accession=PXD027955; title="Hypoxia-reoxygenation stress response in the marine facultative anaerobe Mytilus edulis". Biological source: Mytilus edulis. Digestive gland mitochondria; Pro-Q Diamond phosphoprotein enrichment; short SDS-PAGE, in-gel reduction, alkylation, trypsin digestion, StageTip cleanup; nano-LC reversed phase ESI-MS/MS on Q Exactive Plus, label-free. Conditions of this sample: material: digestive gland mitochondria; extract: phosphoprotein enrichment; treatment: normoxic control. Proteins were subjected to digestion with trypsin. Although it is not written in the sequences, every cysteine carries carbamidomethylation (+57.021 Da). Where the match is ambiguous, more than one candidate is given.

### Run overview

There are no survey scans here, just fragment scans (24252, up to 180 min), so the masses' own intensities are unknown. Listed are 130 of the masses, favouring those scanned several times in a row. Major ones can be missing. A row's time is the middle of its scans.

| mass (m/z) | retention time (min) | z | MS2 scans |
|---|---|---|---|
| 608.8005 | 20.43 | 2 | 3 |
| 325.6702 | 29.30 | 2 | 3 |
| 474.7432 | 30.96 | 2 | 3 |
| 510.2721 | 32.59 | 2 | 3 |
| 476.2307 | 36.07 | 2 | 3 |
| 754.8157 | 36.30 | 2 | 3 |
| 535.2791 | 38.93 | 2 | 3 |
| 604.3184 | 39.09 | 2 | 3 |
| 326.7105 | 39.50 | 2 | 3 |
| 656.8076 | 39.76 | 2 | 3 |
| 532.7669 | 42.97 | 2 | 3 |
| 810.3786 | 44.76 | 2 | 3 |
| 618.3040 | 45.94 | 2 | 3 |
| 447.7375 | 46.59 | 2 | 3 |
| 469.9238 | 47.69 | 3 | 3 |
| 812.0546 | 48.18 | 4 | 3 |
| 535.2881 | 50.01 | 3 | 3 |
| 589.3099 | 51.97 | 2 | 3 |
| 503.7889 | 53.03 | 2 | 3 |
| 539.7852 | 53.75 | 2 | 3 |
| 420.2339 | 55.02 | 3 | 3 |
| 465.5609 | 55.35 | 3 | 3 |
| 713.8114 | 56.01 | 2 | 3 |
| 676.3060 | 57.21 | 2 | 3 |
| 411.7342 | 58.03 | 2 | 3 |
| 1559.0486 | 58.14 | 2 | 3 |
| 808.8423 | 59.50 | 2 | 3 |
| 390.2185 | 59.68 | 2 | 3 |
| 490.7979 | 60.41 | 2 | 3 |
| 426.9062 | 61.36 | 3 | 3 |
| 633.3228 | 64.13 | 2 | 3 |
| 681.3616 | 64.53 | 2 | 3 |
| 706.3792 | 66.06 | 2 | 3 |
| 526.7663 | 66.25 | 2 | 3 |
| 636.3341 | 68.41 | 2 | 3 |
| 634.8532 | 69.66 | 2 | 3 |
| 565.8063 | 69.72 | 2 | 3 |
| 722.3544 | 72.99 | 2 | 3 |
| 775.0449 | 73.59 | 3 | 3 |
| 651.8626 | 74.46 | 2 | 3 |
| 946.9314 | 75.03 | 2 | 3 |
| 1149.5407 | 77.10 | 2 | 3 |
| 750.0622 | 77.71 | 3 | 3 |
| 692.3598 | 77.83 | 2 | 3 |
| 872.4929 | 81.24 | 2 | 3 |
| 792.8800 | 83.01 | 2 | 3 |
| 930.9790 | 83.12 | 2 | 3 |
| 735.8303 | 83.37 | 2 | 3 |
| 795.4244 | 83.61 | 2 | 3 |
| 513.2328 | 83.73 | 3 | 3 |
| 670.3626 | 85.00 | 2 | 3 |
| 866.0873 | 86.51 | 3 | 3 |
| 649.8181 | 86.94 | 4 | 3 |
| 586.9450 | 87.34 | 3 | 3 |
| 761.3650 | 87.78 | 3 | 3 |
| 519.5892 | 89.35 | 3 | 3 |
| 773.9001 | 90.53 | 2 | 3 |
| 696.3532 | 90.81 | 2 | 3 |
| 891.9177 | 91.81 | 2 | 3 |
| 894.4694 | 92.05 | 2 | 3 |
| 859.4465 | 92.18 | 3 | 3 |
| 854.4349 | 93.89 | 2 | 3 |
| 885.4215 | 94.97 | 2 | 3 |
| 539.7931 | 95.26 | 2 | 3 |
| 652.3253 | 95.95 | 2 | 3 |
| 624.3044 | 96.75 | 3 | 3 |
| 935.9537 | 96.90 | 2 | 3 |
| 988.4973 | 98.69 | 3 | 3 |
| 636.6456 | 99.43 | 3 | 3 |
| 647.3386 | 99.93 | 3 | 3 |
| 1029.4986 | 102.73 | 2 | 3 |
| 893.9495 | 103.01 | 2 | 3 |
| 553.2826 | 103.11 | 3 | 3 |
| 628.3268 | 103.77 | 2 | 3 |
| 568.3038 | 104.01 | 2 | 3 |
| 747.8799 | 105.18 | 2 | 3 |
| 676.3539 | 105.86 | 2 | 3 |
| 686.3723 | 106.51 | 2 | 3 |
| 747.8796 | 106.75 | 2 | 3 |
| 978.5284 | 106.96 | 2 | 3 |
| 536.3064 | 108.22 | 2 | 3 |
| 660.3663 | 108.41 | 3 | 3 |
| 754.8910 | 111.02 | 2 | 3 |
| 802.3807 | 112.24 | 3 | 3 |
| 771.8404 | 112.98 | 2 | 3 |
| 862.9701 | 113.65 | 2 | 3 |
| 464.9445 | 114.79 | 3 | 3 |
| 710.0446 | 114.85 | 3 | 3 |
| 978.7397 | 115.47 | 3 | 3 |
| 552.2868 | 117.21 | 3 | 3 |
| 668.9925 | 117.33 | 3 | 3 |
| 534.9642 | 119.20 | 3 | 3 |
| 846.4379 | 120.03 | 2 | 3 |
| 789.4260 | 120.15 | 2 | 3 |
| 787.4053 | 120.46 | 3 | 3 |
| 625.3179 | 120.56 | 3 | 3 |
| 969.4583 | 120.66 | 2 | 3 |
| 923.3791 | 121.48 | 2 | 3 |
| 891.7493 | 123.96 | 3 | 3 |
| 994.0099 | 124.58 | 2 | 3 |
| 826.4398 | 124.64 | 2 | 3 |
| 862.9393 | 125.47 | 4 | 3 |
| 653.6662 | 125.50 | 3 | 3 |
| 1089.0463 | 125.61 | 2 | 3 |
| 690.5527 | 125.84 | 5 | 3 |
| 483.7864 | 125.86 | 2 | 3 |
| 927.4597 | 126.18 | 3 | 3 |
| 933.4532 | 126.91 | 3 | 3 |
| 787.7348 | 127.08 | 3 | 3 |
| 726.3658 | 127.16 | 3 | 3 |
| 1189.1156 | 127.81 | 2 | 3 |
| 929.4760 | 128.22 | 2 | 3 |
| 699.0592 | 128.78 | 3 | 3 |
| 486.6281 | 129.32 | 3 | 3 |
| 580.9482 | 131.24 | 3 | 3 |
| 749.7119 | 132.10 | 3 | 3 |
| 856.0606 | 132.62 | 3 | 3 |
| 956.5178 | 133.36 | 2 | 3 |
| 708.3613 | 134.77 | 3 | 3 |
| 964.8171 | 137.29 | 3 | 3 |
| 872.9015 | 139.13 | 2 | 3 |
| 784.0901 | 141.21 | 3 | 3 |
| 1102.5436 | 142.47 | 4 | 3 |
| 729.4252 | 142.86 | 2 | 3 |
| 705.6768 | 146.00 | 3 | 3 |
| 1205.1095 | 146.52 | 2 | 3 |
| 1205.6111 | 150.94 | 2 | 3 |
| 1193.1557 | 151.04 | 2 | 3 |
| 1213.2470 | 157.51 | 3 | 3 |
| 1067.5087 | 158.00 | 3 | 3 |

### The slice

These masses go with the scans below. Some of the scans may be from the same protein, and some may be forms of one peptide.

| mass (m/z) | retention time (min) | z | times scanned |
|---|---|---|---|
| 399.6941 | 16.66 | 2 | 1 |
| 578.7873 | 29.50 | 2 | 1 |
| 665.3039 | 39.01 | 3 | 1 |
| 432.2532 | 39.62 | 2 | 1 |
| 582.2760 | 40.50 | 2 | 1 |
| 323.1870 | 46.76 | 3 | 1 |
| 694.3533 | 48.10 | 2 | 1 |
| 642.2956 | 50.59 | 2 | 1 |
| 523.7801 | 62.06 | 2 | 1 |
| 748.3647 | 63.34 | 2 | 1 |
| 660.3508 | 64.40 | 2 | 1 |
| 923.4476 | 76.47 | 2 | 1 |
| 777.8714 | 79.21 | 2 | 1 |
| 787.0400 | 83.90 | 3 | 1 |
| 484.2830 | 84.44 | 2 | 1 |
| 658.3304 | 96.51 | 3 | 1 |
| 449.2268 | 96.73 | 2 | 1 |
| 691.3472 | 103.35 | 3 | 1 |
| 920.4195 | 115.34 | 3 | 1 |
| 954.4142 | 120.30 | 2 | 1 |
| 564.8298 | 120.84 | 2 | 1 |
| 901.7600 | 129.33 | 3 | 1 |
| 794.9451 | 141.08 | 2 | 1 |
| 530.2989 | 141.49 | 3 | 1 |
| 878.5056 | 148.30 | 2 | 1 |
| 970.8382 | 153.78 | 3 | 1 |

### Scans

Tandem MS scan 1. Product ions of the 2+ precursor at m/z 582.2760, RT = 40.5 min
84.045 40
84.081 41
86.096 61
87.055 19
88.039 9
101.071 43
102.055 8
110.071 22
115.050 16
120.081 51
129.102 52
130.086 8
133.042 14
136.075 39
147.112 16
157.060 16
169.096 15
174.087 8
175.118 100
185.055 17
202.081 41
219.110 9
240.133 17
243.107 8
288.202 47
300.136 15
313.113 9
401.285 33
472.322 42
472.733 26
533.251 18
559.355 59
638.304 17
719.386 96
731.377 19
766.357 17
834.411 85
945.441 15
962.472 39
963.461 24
Best hit: SNQDCSALIR
How sure: very high
Source protein: LolA-like domain-containing protein (MEDL_39701, A0A8S3T7C5)
Ions assigned: 175.118 -> y(1); 288.202 -> y(2); 401.285 -> y(3); 472.322 -> y(4); 559.355 -> y(5); 719.386 -> y(6); 834.411 -> y(7); 962.472 -> y(8); 202.081 -> b(2); 945.441 -> y(8)-NH3; 472.733 -> y(8)-H2O^2+; 185.055 -> b(2)-NH3; 313.113 -> b(3)-NH3; 174.087 -> a(2); 243.107 -> int NQ; 84.045 -> imm. Q-NH3; 86.096 -> imm. L/I; 87.055 -> imm. N; 88.039 -> imm. D; 101.071 -> imm. Q; 133.042 -> imm. C(cam)

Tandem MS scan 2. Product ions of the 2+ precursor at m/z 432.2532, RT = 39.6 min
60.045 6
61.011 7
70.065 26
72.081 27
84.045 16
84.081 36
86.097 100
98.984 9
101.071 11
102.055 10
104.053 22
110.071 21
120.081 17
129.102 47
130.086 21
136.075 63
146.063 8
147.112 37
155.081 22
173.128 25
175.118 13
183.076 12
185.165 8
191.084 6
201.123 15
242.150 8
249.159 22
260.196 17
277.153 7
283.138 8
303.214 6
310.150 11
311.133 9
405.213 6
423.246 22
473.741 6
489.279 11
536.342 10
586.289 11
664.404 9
Best hit: QAGAIYLK
How sure: very high
Source protein: IPO7 (MEDL_3039, A0A8S3PUA7)
Ions assigned: 147.112 -> y(1); 260.196 -> y(2); 536.342 -> y(4); 664.404 -> y(6); 129.102 -> y(1)-H2O; 130.086 -> y(1)-NH3; 183.076 -> b(2)-NH3; 310.150 -> b(4)-H2O; 311.133 -> b(4)-NH3; 586.289 -> b(6)-H2O; 101.071 -> a(1); 423.246 -> p-H2O^2+; 242.150 -> int GAI; 249.159 -> int IY-CO; 277.153 -> int IY; 405.213 -> int GAIY; 84.045 -> imm. Q-NH3; 84.081 -> imm. K-NH3; 86.097 -> imm. L/I; 136.075 -> imm. Y

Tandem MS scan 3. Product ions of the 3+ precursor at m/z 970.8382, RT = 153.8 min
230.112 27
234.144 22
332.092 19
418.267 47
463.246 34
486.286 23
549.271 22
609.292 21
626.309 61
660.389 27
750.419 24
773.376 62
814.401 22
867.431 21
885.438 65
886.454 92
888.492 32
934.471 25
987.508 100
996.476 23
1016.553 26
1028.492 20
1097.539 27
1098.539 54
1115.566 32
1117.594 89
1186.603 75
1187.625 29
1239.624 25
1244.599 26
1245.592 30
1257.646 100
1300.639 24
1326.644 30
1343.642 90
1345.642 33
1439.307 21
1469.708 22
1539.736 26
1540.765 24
Best hit: VKYDVFEDFLSPVIAAQTLFYSAASK picked at isotope +1
How sure: high
Source protein: IPO7 (MEDL_3039, A0A8S3PUA7)
Ions assigned: 234.144 -> y(2); 463.246 -> y(5); 626.309 -> y(6); 773.376 -> y(7); 886.454 -> y(8); 987.508 -> y(9); 1115.566 -> y(10); 1186.603 -> y(11); 1257.646 -> y(12); 996.476 -> b(8); 1343.642 -> b(11); 609.292 -> y(6)-NH3; 1097.539 -> y(10)-H2O; 1098.539 -> y(10)-NH3; 549.271 -> y(10)-H2O^2+; 1239.624 -> y(12)-H2O; 230.112 -> int QT

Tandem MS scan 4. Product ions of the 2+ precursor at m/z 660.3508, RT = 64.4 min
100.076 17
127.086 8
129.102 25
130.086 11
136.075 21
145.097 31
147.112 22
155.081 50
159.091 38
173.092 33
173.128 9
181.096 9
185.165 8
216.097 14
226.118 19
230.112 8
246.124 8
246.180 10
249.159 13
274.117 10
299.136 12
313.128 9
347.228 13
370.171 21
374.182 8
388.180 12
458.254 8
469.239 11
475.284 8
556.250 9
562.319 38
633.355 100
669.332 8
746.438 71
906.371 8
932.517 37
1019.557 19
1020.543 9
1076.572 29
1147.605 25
Best hit: ATAGSWIASQTVK
How sure: very high
Source protein: Proteasome subunit beta (MEDL_25257, A0A8S3RX24)
Ions assigned: 147.112 -> y(1); 246.180 -> y(2); 347.228 -> y(3); 475.284 -> y(4); 562.319 -> y(5); 633.355 -> y(6); 746.438 -> y(7); 932.517 -> y(8); 1019.557 -> y(9); 1076.572 -> y(10); 1147.605 -> y(11); 173.092 -> b(2); 388.180 -> b(5); 129.102 -> y(1)-H2O; 130.086 -> y(1)-NH3; 458.254 -> y(4)-NH3; 155.081 -> b(2)-H2O; 226.118 -> b(3)-H2O; 370.171 -> b(5)-H2O; 556.250 -> b(6)-H2O; 669.332 -> b(7)-H2O; 145.097 -> a(2); 216.097 -> int SQ; 230.112 -> int QT; 246.124 -> int SW-CO; 274.117 -> int SW; 159.091 -> imm. W

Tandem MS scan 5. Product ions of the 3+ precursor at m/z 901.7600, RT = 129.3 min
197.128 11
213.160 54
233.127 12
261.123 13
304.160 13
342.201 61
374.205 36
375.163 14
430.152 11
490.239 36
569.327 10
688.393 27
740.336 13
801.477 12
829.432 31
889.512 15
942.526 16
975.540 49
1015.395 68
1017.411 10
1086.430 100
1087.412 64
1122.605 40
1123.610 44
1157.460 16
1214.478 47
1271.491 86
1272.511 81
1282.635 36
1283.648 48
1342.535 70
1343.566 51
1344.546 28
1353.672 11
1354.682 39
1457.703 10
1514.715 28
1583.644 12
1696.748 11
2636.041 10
Best hit: VIEINPYLLGTM[+15.9949]AGGAADCSYWER picked at isotope +1
How sure: very high
Source protein: Proteasome subunit beta (MEDL_25257, A0A8S3RX24)
Ions assigned: 304.160 -> y(2); 490.239 -> y(3); 740.336 -> y(5); 1015.395 -> y(7); 1086.430 -> y(8); 1157.460 -> y(9); 1214.478 -> y(10); 1271.491 -> y(11); 1342.535 -> y(12); 213.160 -> b(2); 342.201 -> b(3); 569.327 -> b(5); 829.432 -> b(7); 942.526 -> b(8); 1583.644 -> y(15)-CH4SO; 233.127 -> int PY-CO; 261.123 -> int PY; 374.205 -> int PYL; 375.163 -> int NPY

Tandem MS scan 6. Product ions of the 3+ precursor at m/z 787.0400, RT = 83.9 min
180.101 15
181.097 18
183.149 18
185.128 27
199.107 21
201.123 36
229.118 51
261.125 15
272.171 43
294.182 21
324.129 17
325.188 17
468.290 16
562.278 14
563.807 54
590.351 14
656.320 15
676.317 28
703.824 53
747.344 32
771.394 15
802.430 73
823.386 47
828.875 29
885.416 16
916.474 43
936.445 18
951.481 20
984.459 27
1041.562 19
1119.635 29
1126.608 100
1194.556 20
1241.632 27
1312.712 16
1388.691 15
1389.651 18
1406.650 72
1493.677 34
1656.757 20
Best hit: VEYPTLYSPDNEKFNCVQR
How sure: very high
Source protein: Glutathione S-transferase 3, mitochondrial (MEDL_67844, A0A8S3VIE3)
Ions assigned: 562.278 -> y(4); 676.317 -> y(5); 823.386 -> y(6); 951.481 -> y(7); 1194.556 -> y(9); 1406.650 -> y(11); 703.824 -> y(11)^2+; 1493.677 -> y(12); 747.344 -> y(12)^2+; 1656.757 -> y(13); 828.875 -> y(13)^2+; 885.416 -> y(14)^2+; 984.459 -> y(16)^2+; 229.118 -> b(2); 201.123 -> a(2); 181.097 -> int PT-H2O; 199.107 -> int PT; 261.125 -> int YP
Probably co-isolated: ALFDPINPDKDTVK, 2+, precursor 786.92. Ions: 185.128 -> b(2); 590.351 -> y(5); 802.430 -> y(7); 916.474 -> y(8); 1126.608 -> y(10); 1241.632 -> y(11)

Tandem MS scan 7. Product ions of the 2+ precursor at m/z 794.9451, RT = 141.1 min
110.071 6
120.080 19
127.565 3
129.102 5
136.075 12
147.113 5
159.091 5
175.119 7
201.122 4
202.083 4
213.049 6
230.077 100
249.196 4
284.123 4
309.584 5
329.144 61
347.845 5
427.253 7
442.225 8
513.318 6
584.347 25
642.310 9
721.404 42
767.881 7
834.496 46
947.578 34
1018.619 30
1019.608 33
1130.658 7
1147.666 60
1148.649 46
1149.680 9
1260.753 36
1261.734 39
Best hit: DNVIEAIIHAAGPIR
How sure: very high
Source protein: IPO7 (MEDL_3039, A0A8S3PUA7)
Ions assigned: 175.119 -> y(1); 513.318 -> y(5); 584.347 -> y(6); 721.404 -> y(7); 834.496 -> y(8); 947.578 -> y(9); 1018.619 -> y(10); 1147.666 -> y(11); 1260.753 -> y(12); 230.077 -> b(2); 329.144 -> b(3); 442.225 -> b(4); 642.310 -> b(6); 213.049 -> b(2)-NH3; 202.083 -> a(2); 427.253 -> int IEAI; 110.071 -> imm. H

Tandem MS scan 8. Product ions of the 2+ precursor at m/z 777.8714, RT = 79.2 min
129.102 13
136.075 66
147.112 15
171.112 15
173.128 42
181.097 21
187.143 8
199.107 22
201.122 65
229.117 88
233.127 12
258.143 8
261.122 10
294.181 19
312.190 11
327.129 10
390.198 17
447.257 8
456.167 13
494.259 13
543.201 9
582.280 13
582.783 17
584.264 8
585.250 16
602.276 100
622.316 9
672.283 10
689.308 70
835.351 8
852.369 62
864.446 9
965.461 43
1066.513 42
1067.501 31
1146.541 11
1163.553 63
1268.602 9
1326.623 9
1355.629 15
Against scan 6, this peptide measures about 804.37 Da lighter. The peaks in common include that scan's b(2). Shifted by that mass, divided by the ion's charge: scan 6's y(7) to 147.112 (y(1) here), y(11) to 602.276 (y(5) here), y(12) to 689.308 (y(6) here), y(13) to 852.369 (y(7) here), y(16)^2+ to 582.280 (y(10)^2+ here).
Best hit: VEYPTLYSPDNEK
How sure: very high
Source protein: Glutathione S-transferase 3, mitochondrial (MEDL_67844, A0A8S3VIE3)
Ions assigned: 147.112 -> y(1); 390.198 -> y(3); 602.276 -> y(5); 689.308 -> y(6); 852.369 -> y(7); 965.461 -> y(8); 1163.553 -> y(10); 582.280 -> y(10)^2+; 1326.623 -> y(11); 229.117 -> b(2); 129.102 -> y(1)-H2O; 258.143 -> y(2)-H2O; 584.264 -> y(5)-H2O; 585.250 -> y(5)-NH3; 672.283 -> y(6)-NH3; 835.351 -> y(7)-NH3; 201.122 -> a(2); 171.112 -> int PT-CO; 181.097 -> int PT-H2O; 199.107 -> int PT; 233.127 -> int YP-CO; 261.122 -> int YP; 294.181 -> int PTL-H2O; 312.190 -> int PTL; 327.129 -> int PDN; 136.075 -> imm. Y; 582.783 -> y(10)^2+ M+1

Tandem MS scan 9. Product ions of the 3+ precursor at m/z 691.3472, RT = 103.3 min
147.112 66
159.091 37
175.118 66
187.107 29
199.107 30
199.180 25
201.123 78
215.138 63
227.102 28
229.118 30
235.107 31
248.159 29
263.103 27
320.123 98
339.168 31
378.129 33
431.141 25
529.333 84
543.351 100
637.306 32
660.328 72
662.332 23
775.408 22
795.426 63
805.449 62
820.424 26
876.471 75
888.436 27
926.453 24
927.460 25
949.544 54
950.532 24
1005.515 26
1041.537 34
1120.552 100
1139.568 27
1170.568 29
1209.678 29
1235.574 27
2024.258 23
Best hit: FGDLDGEEFIYKEPAITK
How sure: high
Source protein: DOCK6_7_8 (MEDL_2463, A0A8S3PVX7)
Ions assigned: 147.112 -> y(1); 248.159 -> y(2); 529.333 -> y(5); 949.544 -> y(8); 1209.678 -> y(10); 820.424 -> y(14)^2+; 320.123 -> b(3); 431.141 -> int DGEE
Probably co-isolated: FDDEADFPSLVK, 2+, precursor 691.83. Ions: 263.103 -> b(2); 378.129 -> b(3); 543.351 -> y(5); 1005.515 -> y(9); 1120.552 -> y(10); 1235.574 -> y(11)

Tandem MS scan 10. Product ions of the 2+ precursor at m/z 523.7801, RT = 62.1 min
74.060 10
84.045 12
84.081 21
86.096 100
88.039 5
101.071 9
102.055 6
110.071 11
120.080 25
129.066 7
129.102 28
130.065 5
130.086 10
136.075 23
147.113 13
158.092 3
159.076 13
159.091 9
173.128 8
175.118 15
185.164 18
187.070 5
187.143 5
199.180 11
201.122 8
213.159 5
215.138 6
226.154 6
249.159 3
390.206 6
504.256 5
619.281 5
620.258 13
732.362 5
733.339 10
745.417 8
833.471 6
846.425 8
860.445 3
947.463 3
Best hit: VTLLDDTNR
How sure: very high
Source protein: Probable helicase with zinc finger domain (MEDL_59839, A0A8S3UP86)
Ions assigned: 175.118 -> y(1); 390.206 -> y(3); 620.258 -> y(5); 733.339 -> y(6); 846.425 -> y(7); 947.463 -> y(8); 201.122 -> b(2); 158.092 -> y(1)-NH3; 173.128 -> a(2); 74.060 -> imm. T; 86.096 -> imm. L/I; 88.039 -> imm. D

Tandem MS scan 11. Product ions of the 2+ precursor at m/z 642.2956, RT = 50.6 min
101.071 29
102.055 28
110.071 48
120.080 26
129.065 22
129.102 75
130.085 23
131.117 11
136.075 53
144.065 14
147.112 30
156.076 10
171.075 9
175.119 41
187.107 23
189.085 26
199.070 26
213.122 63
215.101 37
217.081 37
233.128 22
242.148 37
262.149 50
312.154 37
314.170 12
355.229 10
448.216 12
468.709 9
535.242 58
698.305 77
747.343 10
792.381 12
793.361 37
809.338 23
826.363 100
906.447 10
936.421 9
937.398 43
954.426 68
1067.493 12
Best hit: DTLQQYSGESR
How sure: very high
Source protein: DNAH (MEDL_68433, A0A8S3VRW3)
Ions assigned: 175.119 -> y(1); 262.149 -> y(2); 448.216 -> y(4); 535.242 -> y(5); 698.305 -> y(6); 826.363 -> y(7); 954.426 -> y(8); 1067.493 -> y(9); 217.081 -> b(2); 809.338 -> y(7)-NH3; 936.421 -> y(8)-H2O; 937.398 -> y(8)-NH3; 468.709 -> y(8)-H2O^2+; 199.070 -> b(2)-H2O; 312.154 -> b(3)-H2O; 189.085 -> a(2); 242.148 -> int LQ; 101.071 -> imm. Q; 102.055 -> imm. E; 136.075 -> imm. Y

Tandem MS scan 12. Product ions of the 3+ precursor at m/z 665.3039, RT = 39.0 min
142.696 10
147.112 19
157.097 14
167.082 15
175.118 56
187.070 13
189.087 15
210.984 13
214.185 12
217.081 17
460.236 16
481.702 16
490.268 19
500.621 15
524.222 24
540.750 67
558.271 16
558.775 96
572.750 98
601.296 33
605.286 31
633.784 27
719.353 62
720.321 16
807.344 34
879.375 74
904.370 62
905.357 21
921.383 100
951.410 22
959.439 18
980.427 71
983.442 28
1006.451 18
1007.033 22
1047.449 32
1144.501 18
Best hit: ITKDEAEDGINSDDQNTK picked at isotope +1
How sure: high
Source protein: Inverted formin-2 (MEDL_12791, A0A8S3QS70)
Ions assigned: 147.112 -> y(1); 490.268 -> y(4); 605.286 -> y(5); 720.321 -> y(6); 807.344 -> y(7); 921.383 -> y(8); 959.439 -> b(9); 904.370 -> y(8)-NH3

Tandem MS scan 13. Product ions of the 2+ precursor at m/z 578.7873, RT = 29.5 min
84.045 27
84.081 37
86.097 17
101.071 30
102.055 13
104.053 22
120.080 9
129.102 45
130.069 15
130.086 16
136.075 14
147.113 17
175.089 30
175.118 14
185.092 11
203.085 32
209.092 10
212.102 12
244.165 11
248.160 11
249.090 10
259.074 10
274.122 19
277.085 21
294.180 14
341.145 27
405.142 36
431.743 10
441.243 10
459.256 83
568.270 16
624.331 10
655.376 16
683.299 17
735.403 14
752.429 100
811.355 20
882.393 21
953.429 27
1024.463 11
Best hit: M[+15.9949]EQPPVPNTK
How sure: very high
Source protein: Uncharacterized protein (MEDL_42657, A0A8S3TE52)
Ions assigned: 147.113 -> y(1); 248.160 -> y(2); 459.256 -> y(4); 655.376 -> y(6); 752.429 -> y(7); 277.085 -> b(2); 405.142 -> b(3); 129.102 -> y(1)-H2O; 130.086 -> y(1)-NH3; 441.243 -> y(4)-H2O; 735.403 -> y(7)-NH3; 431.743 -> y(8)-H2O^2+; 259.074 -> b(2)-H2O; 341.145 -> b(3)-CH4SO; 249.090 -> a(2); 212.102 -> int PN; 294.180 -> int PPV; 84.045 -> imm. E-H2O; 84.081 -> imm. K-NH3; 101.071 -> imm. Q; 102.055 -> imm. E; 104.053 -> imm. M
Probably co-isolated: MAAAQDETYR, 2+, precursor 578.26. Ions: 175.118 -> y(1); 203.085 -> b(2); 274.122 -> b(3); 568.270 -> y(4); 683.299 -> y(5); 811.355 -> y(6); 882.393 -> y(7); 953.429 -> y(8); 1024.463 -> y(9)

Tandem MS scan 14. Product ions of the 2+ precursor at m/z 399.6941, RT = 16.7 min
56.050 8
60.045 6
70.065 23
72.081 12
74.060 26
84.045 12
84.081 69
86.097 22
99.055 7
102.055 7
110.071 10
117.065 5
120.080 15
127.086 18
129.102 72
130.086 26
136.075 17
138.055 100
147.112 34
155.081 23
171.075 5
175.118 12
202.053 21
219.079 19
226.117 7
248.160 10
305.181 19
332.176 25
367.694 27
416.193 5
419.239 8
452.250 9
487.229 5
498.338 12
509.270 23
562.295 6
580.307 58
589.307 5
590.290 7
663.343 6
Best hit: M[+15.9949]AQFASK
How sure: high
Source protein: B box-type domain-containing protein (MEDL_62552, A0A8S3V2V5)
Ions assigned: 147.112 -> y(1); 305.181 -> y(3); 452.250 -> y(4); 580.307 -> y(5); 219.079 -> b(2); 129.102 -> y(1)-H2O; 130.086 -> y(1)-NH3; 562.295 -> y(5)-H2O; 155.081 -> b(2)-CH4SO; 367.694 -> p-CH4SO^2+; 60.045 -> imm. S; 84.045 -> imm. Q-NH3; 84.081 -> imm. K-NH3; 120.080 -> imm. F

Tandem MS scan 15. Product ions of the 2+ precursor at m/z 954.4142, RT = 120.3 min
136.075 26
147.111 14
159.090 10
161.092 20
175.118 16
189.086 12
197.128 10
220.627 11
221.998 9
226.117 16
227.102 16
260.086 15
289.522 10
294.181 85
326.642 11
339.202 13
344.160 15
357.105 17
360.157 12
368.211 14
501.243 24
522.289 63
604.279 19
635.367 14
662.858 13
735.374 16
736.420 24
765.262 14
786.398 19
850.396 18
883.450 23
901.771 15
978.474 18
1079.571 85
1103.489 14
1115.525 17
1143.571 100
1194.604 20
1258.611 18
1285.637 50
Best hit: TSDGSDSDPYM[+15.9949]TILDFK
How sure: very high
Source protein: LolA-like domain-containing protein (MEDL_39701, A0A8S3T7C5)
Ions assigned: 147.111 -> y(1); 294.181 -> y(2); 522.289 -> y(4); 635.367 -> y(5); 736.420 -> y(6); 883.450 -> y(7); 1143.571 -> y(9); 1258.611 -> y(10); 189.086 -> b(2); 765.262 -> b(8); 1079.571 -> y(9)-CH4SO; 1194.604 -> y(10)-CH4SO; 161.092 -> a(2); 260.086 -> int SDG; 735.374 -> int PYM[+15.9949]TIL; 136.075 -> imm. Y

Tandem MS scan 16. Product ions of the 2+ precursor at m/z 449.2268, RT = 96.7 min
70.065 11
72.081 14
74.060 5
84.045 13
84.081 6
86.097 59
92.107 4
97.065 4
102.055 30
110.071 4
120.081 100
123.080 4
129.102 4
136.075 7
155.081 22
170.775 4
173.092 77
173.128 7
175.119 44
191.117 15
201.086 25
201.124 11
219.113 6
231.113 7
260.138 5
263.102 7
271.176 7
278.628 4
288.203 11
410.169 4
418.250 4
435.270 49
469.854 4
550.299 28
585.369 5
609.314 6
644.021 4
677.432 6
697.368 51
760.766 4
Best hit: AEFDFLR
How sure: very high
Source protein: Uncharacterized protein (MEDL_5652, A0A8S3Q6Q1)
Ions assigned: 175.119 -> y(1); 288.203 -> y(2); 435.270 -> y(3); 550.299 -> y(4); 697.368 -> y(5); 201.086 -> b(2); 271.176 -> y(2)-NH3; 418.250 -> y(3)-NH3; 173.092 -> a(2); 263.102 -> int FD; 410.169 -> int FDF; 84.045 -> imm. E-H2O; 86.097 -> imm. L/I; 102.055 -> imm. E; 120.081 -> imm. F

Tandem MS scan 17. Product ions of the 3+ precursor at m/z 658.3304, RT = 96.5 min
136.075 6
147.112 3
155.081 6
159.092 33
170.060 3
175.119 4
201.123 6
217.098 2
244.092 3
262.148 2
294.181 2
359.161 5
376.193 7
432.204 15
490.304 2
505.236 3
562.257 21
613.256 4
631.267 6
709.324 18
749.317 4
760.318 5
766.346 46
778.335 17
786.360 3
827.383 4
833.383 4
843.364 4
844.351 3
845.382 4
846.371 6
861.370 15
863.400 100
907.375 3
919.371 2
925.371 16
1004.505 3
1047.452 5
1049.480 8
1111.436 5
Best hit: FNDGAIATLEIHDEDALK picked at isotope +1
How sure: low
Source protein: PpnK (MEDL_37389, A0A8S3SZP5), if the peptide is right
Ions assigned: 147.112 -> y(1); 827.383 -> y(7)

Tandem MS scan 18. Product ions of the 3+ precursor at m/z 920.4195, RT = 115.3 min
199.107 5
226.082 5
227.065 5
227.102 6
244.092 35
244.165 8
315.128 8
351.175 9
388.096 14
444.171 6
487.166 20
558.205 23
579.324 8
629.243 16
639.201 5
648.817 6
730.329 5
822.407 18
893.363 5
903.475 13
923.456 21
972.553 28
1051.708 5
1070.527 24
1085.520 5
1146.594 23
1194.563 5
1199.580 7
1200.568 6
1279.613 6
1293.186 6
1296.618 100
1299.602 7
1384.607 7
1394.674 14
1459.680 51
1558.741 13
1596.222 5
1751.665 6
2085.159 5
Best hit: DQAEM[+15.9949]M[+15.9949]LVNHVYPEFTNESGFLR
How sure: very high
Source protein: IPO7 (MEDL_3039, A0A8S3PUA7)
Ions assigned: 579.324 -> y(5); 822.407 -> y(7); 923.456 -> y(8); 1070.527 -> y(9); 1296.618 -> y(11); 648.817 -> y(11)^2+; 1459.680 -> y(12); 1558.741 -> y(13); 244.092 -> b(2); 315.128 -> b(3); 444.171 -> b(4); 226.082 -> b(2)-H2O; 227.065 -> b(2)-NH3; 199.107 -> int PE-CO; 227.102 -> int PE; 351.175 -> int VNH

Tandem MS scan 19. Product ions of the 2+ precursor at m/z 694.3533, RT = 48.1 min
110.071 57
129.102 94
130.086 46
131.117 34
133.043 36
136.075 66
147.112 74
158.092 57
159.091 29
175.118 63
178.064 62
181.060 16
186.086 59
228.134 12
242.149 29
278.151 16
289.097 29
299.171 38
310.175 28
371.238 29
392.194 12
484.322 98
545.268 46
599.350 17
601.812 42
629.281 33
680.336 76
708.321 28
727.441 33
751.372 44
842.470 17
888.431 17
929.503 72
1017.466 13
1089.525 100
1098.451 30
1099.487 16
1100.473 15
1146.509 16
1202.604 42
Best hit: NALCSDKDLPVR
How sure: very high
Source protein: IPO7 (MEDL_3039, A0A8S3PUA7)
Ions assigned: 175.118 -> y(1); 371.238 -> y(3); 484.322 -> y(4); 599.350 -> y(5); 727.441 -> y(6); 842.470 -> y(7); 929.503 -> y(8); 1089.525 -> y(9); 545.268 -> y(9)^2+; 1202.604 -> y(10); 601.812 -> y(10)^2+; 186.086 -> b(2); 299.171 -> b(3); 1017.466 -> b(9); 158.092 -> a(2); 133.043 -> imm. C(cam)

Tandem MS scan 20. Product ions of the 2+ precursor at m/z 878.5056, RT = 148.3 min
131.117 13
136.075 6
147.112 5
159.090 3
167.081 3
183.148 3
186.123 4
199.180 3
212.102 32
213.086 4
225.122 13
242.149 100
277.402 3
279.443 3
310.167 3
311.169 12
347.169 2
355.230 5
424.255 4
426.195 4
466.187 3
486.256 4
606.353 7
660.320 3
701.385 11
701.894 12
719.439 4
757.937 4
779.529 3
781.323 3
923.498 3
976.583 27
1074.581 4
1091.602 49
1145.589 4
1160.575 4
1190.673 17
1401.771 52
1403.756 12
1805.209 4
Best hit: LQIPNVN[+0.9840]GSLLAQFLK
How sure: very high
Source protein: IPO7 (MEDL_3039, A0A8S3PUA7)
Ions assigned: 147.112 -> y(1); 606.353 -> y(5); 719.439 -> y(6); 976.583 -> y(9); 1091.602 -> y(10); 1190.673 -> y(11); 1401.771 -> y(13); 701.385 -> y(13)^2+; 757.937 -> y(14)^2+; 242.149 -> b(2); 355.230 -> b(3); 1074.581 -> y(10)-NH3; 225.122 -> b(2)-NH3; 212.102 -> int PN; 311.169 -> int PNV; 347.169 -> int AQF; 424.255 -> int IPNV; 426.195 -> int PNVN[+0.9840]

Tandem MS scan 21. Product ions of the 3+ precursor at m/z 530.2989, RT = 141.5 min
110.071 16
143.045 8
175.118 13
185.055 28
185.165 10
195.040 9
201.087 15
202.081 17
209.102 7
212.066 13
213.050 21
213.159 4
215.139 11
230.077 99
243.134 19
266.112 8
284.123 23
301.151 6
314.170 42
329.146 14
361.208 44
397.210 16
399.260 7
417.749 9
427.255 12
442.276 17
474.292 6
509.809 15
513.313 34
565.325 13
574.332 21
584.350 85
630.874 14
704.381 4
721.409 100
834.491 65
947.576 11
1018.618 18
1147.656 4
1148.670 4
Same neutral mass as scan 7, at another charge and at about the same time. Shared peaks include scan 7's y(1), y(5), y(6), y(7), y(8), y(9), y(10) and y(11).
Best hit: DNVIEAIIHAAGPIR
How sure: very high
Source protein: IPO7 (MEDL_3039, A0A8S3PUA7)
Ions assigned: 175.118 -> y(1); 442.276 -> y(4); 513.313 -> y(5); 584.350 -> y(6); 721.409 -> y(7); 361.208 -> y(7)^2+; 834.491 -> y(8); 417.749 -> y(8)^2+; 947.576 -> y(9); 474.292 -> y(9)^2+; 1018.618 -> y(10); 509.809 -> y(10)^2+; 1147.656 -> y(11); 574.332 -> y(11)^2+; 630.874 -> y(12)^2+; 230.077 -> b(2); 329.146 -> b(3); 704.381 -> y(7)-NH3; 565.325 -> y(11)-H2O^2+; 212.066 -> b(2)-H2O; 213.050 -> b(2)-NH3; 202.081 -> a(2); 301.151 -> a(3); 185.165 -> int VI-CO; 201.087 -> int EA; 209.102 -> int HA; 213.159 -> int VI; 215.139 -> int IE-CO; 243.134 -> int IE; 314.170 -> int IEA; 427.255 -> int IEAI; 110.071 -> imm. H

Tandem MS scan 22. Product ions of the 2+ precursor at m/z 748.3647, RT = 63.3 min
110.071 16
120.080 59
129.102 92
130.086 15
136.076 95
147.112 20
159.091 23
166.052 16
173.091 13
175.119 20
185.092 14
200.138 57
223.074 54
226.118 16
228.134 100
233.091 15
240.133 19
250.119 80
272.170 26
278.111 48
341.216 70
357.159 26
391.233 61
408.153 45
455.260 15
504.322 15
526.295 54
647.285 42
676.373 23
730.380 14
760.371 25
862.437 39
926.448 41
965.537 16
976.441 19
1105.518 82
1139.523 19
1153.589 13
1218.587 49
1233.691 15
Best hit: NYINEADFEKPR
How sure: very high
Source protein: Aes (MEDL_4518, A0A8S3Q3V0)
Ions assigned: 175.119 -> y(1); 272.170 -> y(2); 676.373 -> y(5); 862.437 -> y(7); 1105.518 -> y(9); 278.111 -> b(2); 250.119 -> a(2); 120.080 -> imm. F; 136.076 -> imm. Y

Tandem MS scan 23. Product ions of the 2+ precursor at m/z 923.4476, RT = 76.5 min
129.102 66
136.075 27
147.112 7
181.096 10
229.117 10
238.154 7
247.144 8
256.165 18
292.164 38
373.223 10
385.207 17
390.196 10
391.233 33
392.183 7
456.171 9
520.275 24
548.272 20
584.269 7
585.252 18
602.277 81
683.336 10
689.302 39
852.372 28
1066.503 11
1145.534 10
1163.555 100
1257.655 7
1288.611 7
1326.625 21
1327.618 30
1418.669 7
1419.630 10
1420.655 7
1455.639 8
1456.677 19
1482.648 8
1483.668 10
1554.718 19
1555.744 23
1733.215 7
Relative to scan 8, the neutral mass is about 291.15 Da heavier. The peaks in common include scan 8's y(1), y(3), y(5), y(6), y(7), y(10) and y(11). Moved by the same mass: scan 8's b(2) to 520.275 (b(4) here).
Best hit: YKVEYPTLYSPDNEK
How sure: very high
Source protein: Glutathione S-transferase 3, mitochondrial (MEDL_67844, A0A8S3VIE3)
Ions assigned: 147.112 -> y(1); 390.196 -> y(3); 602.277 -> y(5); 689.302 -> y(6); 852.372 -> y(7); 1066.503 -> y(9); 1163.555 -> y(10); 1326.625 -> y(11); 1455.639 -> y(12); 1554.718 -> y(13); 292.164 -> b(2); 391.233 -> b(3); 520.275 -> b(4); 683.336 -> b(5); 1456.677 -> b(12); 129.102 -> y(1)-H2O; 584.269 -> y(5)-H2O; 585.252 -> y(5)-NH3; 1145.534 -> y(10)-H2O; 373.223 -> b(3)-H2O; 229.117 -> int VE; 392.183 -> int VEY; 456.171 -> int PDNE; 136.075 -> imm. Y; 1327.618 -> y(11) M+1

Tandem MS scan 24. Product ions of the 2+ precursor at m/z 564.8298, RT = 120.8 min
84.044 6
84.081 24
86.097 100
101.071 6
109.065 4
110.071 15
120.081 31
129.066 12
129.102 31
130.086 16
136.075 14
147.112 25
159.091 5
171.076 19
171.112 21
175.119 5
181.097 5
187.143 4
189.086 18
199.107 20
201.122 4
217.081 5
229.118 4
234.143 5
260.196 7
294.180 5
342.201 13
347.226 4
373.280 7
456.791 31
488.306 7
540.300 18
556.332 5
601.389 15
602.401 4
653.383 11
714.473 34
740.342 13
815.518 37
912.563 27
Best hit: TDPTIIDLLK
How sure: very high
Source protein: Uncharacterized protein (MEDL_52574, A0A8S3UDL9)
Ions assigned: 147.112 -> y(1); 260.196 -> y(2); 373.280 -> y(3); 488.306 -> y(4); 601.389 -> y(5); 714.473 -> y(6); 815.518 -> y(7); 456.791 -> y(8)^2+; 217.081 -> b(2); 129.102 -> y(1)-H2O; 130.086 -> y(1)-NH3; 189.086 -> a(2); 171.112 -> int PT-CO; 181.097 -> int PT-H2O; 199.107 -> int PT; 201.122 -> int ID-CO; 229.118 -> int ID; 342.201 -> int IID; 540.300 -> int PTIID; 653.383 -> int PTIIDL; 84.081 -> imm. K-NH3; 86.097 -> imm. L/I

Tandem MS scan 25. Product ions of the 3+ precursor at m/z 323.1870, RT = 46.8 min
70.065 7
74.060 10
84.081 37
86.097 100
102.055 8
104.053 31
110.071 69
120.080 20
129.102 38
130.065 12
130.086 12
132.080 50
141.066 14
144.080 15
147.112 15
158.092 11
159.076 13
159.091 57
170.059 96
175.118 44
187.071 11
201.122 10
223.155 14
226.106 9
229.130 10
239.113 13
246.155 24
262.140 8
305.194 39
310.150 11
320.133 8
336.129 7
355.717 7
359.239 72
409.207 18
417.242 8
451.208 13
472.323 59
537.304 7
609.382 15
Best hit: WATHILAR
How sure: very high
Source protein: IPO7 (MEDL_3039, A0A8S3PUA7)
Ions assigned: 175.118 -> y(1); 246.155 -> y(2); 359.239 -> y(3); 472.323 -> y(4); 609.382 -> y(5); 305.194 -> y(5)^2+; 355.717 -> y(6)^2+; 158.092 -> y(1)-NH3; 229.130 -> y(2)-NH3; 239.113 -> int TH; 310.150 -> int ATH; 74.060 -> imm. T; 86.097 -> imm. L/I; 110.071 -> imm. H; 159.091 -> imm. W

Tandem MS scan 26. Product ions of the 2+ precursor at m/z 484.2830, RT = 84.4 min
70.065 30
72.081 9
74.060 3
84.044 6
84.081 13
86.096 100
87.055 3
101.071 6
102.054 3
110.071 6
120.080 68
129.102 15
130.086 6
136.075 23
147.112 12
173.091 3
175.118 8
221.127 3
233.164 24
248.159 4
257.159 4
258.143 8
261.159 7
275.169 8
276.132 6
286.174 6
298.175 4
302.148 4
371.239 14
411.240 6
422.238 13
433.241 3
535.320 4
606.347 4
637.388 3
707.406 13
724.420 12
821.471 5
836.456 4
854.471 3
Best hit: IFTAIFQK
How sure: very high
Source protein: Inverted formin-2 (MEDL_12791, A0A8S3QS70)
Ions assigned: 147.112 -> y(1); 275.169 -> y(2); 422.238 -> y(3); 535.320 -> y(4); 707.406 -> y(6); 854.471 -> y(7); 261.159 -> b(2); 433.241 -> b(4); 129.102 -> y(1)-H2O; 130.086 -> y(1)-NH3; 257.159 -> y(2)-H2O; 258.143 -> y(2)-NH3; 836.456 -> y(7)-H2O; 233.164 -> a(2); 173.091 -> int TA; 276.132 -> int FQ; 286.174 -> int TAI; 74.060 -> imm. T; 84.044 -> imm. Q-NH3; 84.081 -> imm. K-NH3; 86.096 -> imm. L/I; 101.071 -> imm. Q; 120.080 -> imm. F

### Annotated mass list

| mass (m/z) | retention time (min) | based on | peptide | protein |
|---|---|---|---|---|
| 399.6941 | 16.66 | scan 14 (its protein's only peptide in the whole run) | M[+15.9949]AQFASK | B box-type domain-containing protein (A0A8S3V2V5) (rests on one peptide) |
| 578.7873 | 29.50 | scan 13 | M[+15.9949]EQPPVPNTK | Uncharacterized protein (A0A8S3TE52) |
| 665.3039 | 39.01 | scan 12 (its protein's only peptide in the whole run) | ITKDEAEDGINSDDQNTK picked at isotope +1 | Inverted formin-2 (A0A8S3QS70) (rests on one peptide) |
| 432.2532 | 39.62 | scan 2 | QAGAIYLK | IPO7 (A0A8S3PUA7) |
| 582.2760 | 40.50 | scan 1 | SNQDCSALIR | LolA-like domain-containing protein (A0A8S3T7C5) |
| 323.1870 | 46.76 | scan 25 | WATHILAR | IPO7 (A0A8S3PUA7) |
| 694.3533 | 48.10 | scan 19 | NALCSDKDLPVR | IPO7 (A0A8S3PUA7) |
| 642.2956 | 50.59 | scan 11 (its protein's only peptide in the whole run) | DTLQQYSGESR | DNAH (A0A8S3VRW3) (rests on one peptide) |
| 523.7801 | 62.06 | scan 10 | VTLLDDTNR | Probable helicase with zinc finger domain (A0A8S3UP86) |
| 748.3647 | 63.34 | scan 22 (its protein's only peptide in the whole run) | NYINEADFEKPR | Aes (A0A8S3Q3V0) (rests on one peptide) |
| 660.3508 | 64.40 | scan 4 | ATAGSWIASQTVK | Proteasome subunit beta (A0A8S3RX24) |
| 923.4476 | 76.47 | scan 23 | YKVEYPTLYSPDNEK | Glutathione S-transferase 3, mitochondrial (A0A8S3VIE3) |
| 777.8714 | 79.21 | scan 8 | VEYPTLYSPDNEK | Glutathione S-transferase 3, mitochondrial (A0A8S3VIE3) |
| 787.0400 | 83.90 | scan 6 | VEYPTLYSPDNEKFNCVQR | Glutathione S-transferase 3, mitochondrial (A0A8S3VIE3) |
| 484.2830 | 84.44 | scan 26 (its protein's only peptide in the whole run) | IFTAIFQK | Inverted formin-2 (A0A8S3QS70) (rests on one peptide) |
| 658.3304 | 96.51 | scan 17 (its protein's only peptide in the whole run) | FNDGAIATLEIHDEDALK picked at isotope +1 (only a guess) | PpnK (A0A8S3SZP5), if the peptide is right (rests on one peptide) |
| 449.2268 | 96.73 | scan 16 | AEFDFLR | Uncharacterized protein (A0A8S3Q6Q1) |
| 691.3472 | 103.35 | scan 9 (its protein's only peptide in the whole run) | FGDLDGEEFIYKEPAITK | DOCK6_7_8 (A0A8S3PVX7) (rests on one peptide) |
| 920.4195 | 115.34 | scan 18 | DQAEM[+15.9949]M[+15.9949]LVNHVYPEFTNESGFLR | IPO7 (A0A8S3PUA7) |
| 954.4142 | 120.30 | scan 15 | TSDGSDSDPYM[+15.9949]TILDFK | LolA-like domain-containing protein (A0A8S3T7C5) |
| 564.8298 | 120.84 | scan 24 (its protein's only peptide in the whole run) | TDPTIIDLLK | Uncharacterized protein (A0A8S3UDL9) (rests on one peptide) |
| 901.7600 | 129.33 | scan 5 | VIEINPYLLGTM[+15.9949]AGGAADCSYWER picked at isotope +1 | Proteasome subunit beta (A0A8S3RX24) |
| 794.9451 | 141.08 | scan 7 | DNVIEAIIHAAGPIR | IPO7 (A0A8S3PUA7) |
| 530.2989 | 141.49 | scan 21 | DNVIEAIIHAAGPIR | IPO7 (A0A8S3PUA7) |
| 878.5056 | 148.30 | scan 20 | LQIPNVN[+0.9840]GSLLAQFLK | IPO7 (A0A8S3PUA7) |
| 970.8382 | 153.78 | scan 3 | VKYDVFEDFLSPVIAAQTLFYSAASK picked at isotope +1 | IPO7 (A0A8S3PUA7) |

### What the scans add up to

- Scans 1 and 15: 2 peptides of LolA-like domain-containing protein (MEDL_39701, A0A8S3T7C5). These scans cover residues 248-264 and 641-650 of its 714 residues.
- Scans 2, 3, 7, 18, 19, 20, 21 and 25: 7 peptides of IPO7 (MEDL_3039, A0A8S3PUA7). These scans cover residues 54-61, 94-108, 264-271, 379-404, 452-474, 504-515 and 802-817 of its 1035 residues.
- Scans 4 and 5: 2 peptides of Proteasome subunit beta (MEDL_25257, A0A8S3RX24). These scans cover residues 88-100 and 102-125 of its 275 residues.
- Scans 6, 8 and 23: 3 peptides of Glutathione S-transferase 3, mitochondrial (MEDL_67844, A0A8S3VIE3). These scans cover residues 66-86 of its 172 residues.
- Scans 12 and 26: 2 peptides of Inverted formin-2 (MEDL_12791, A0A8S3QS70). These scans cover residues 6-23 and 288-295 of its 974 residues.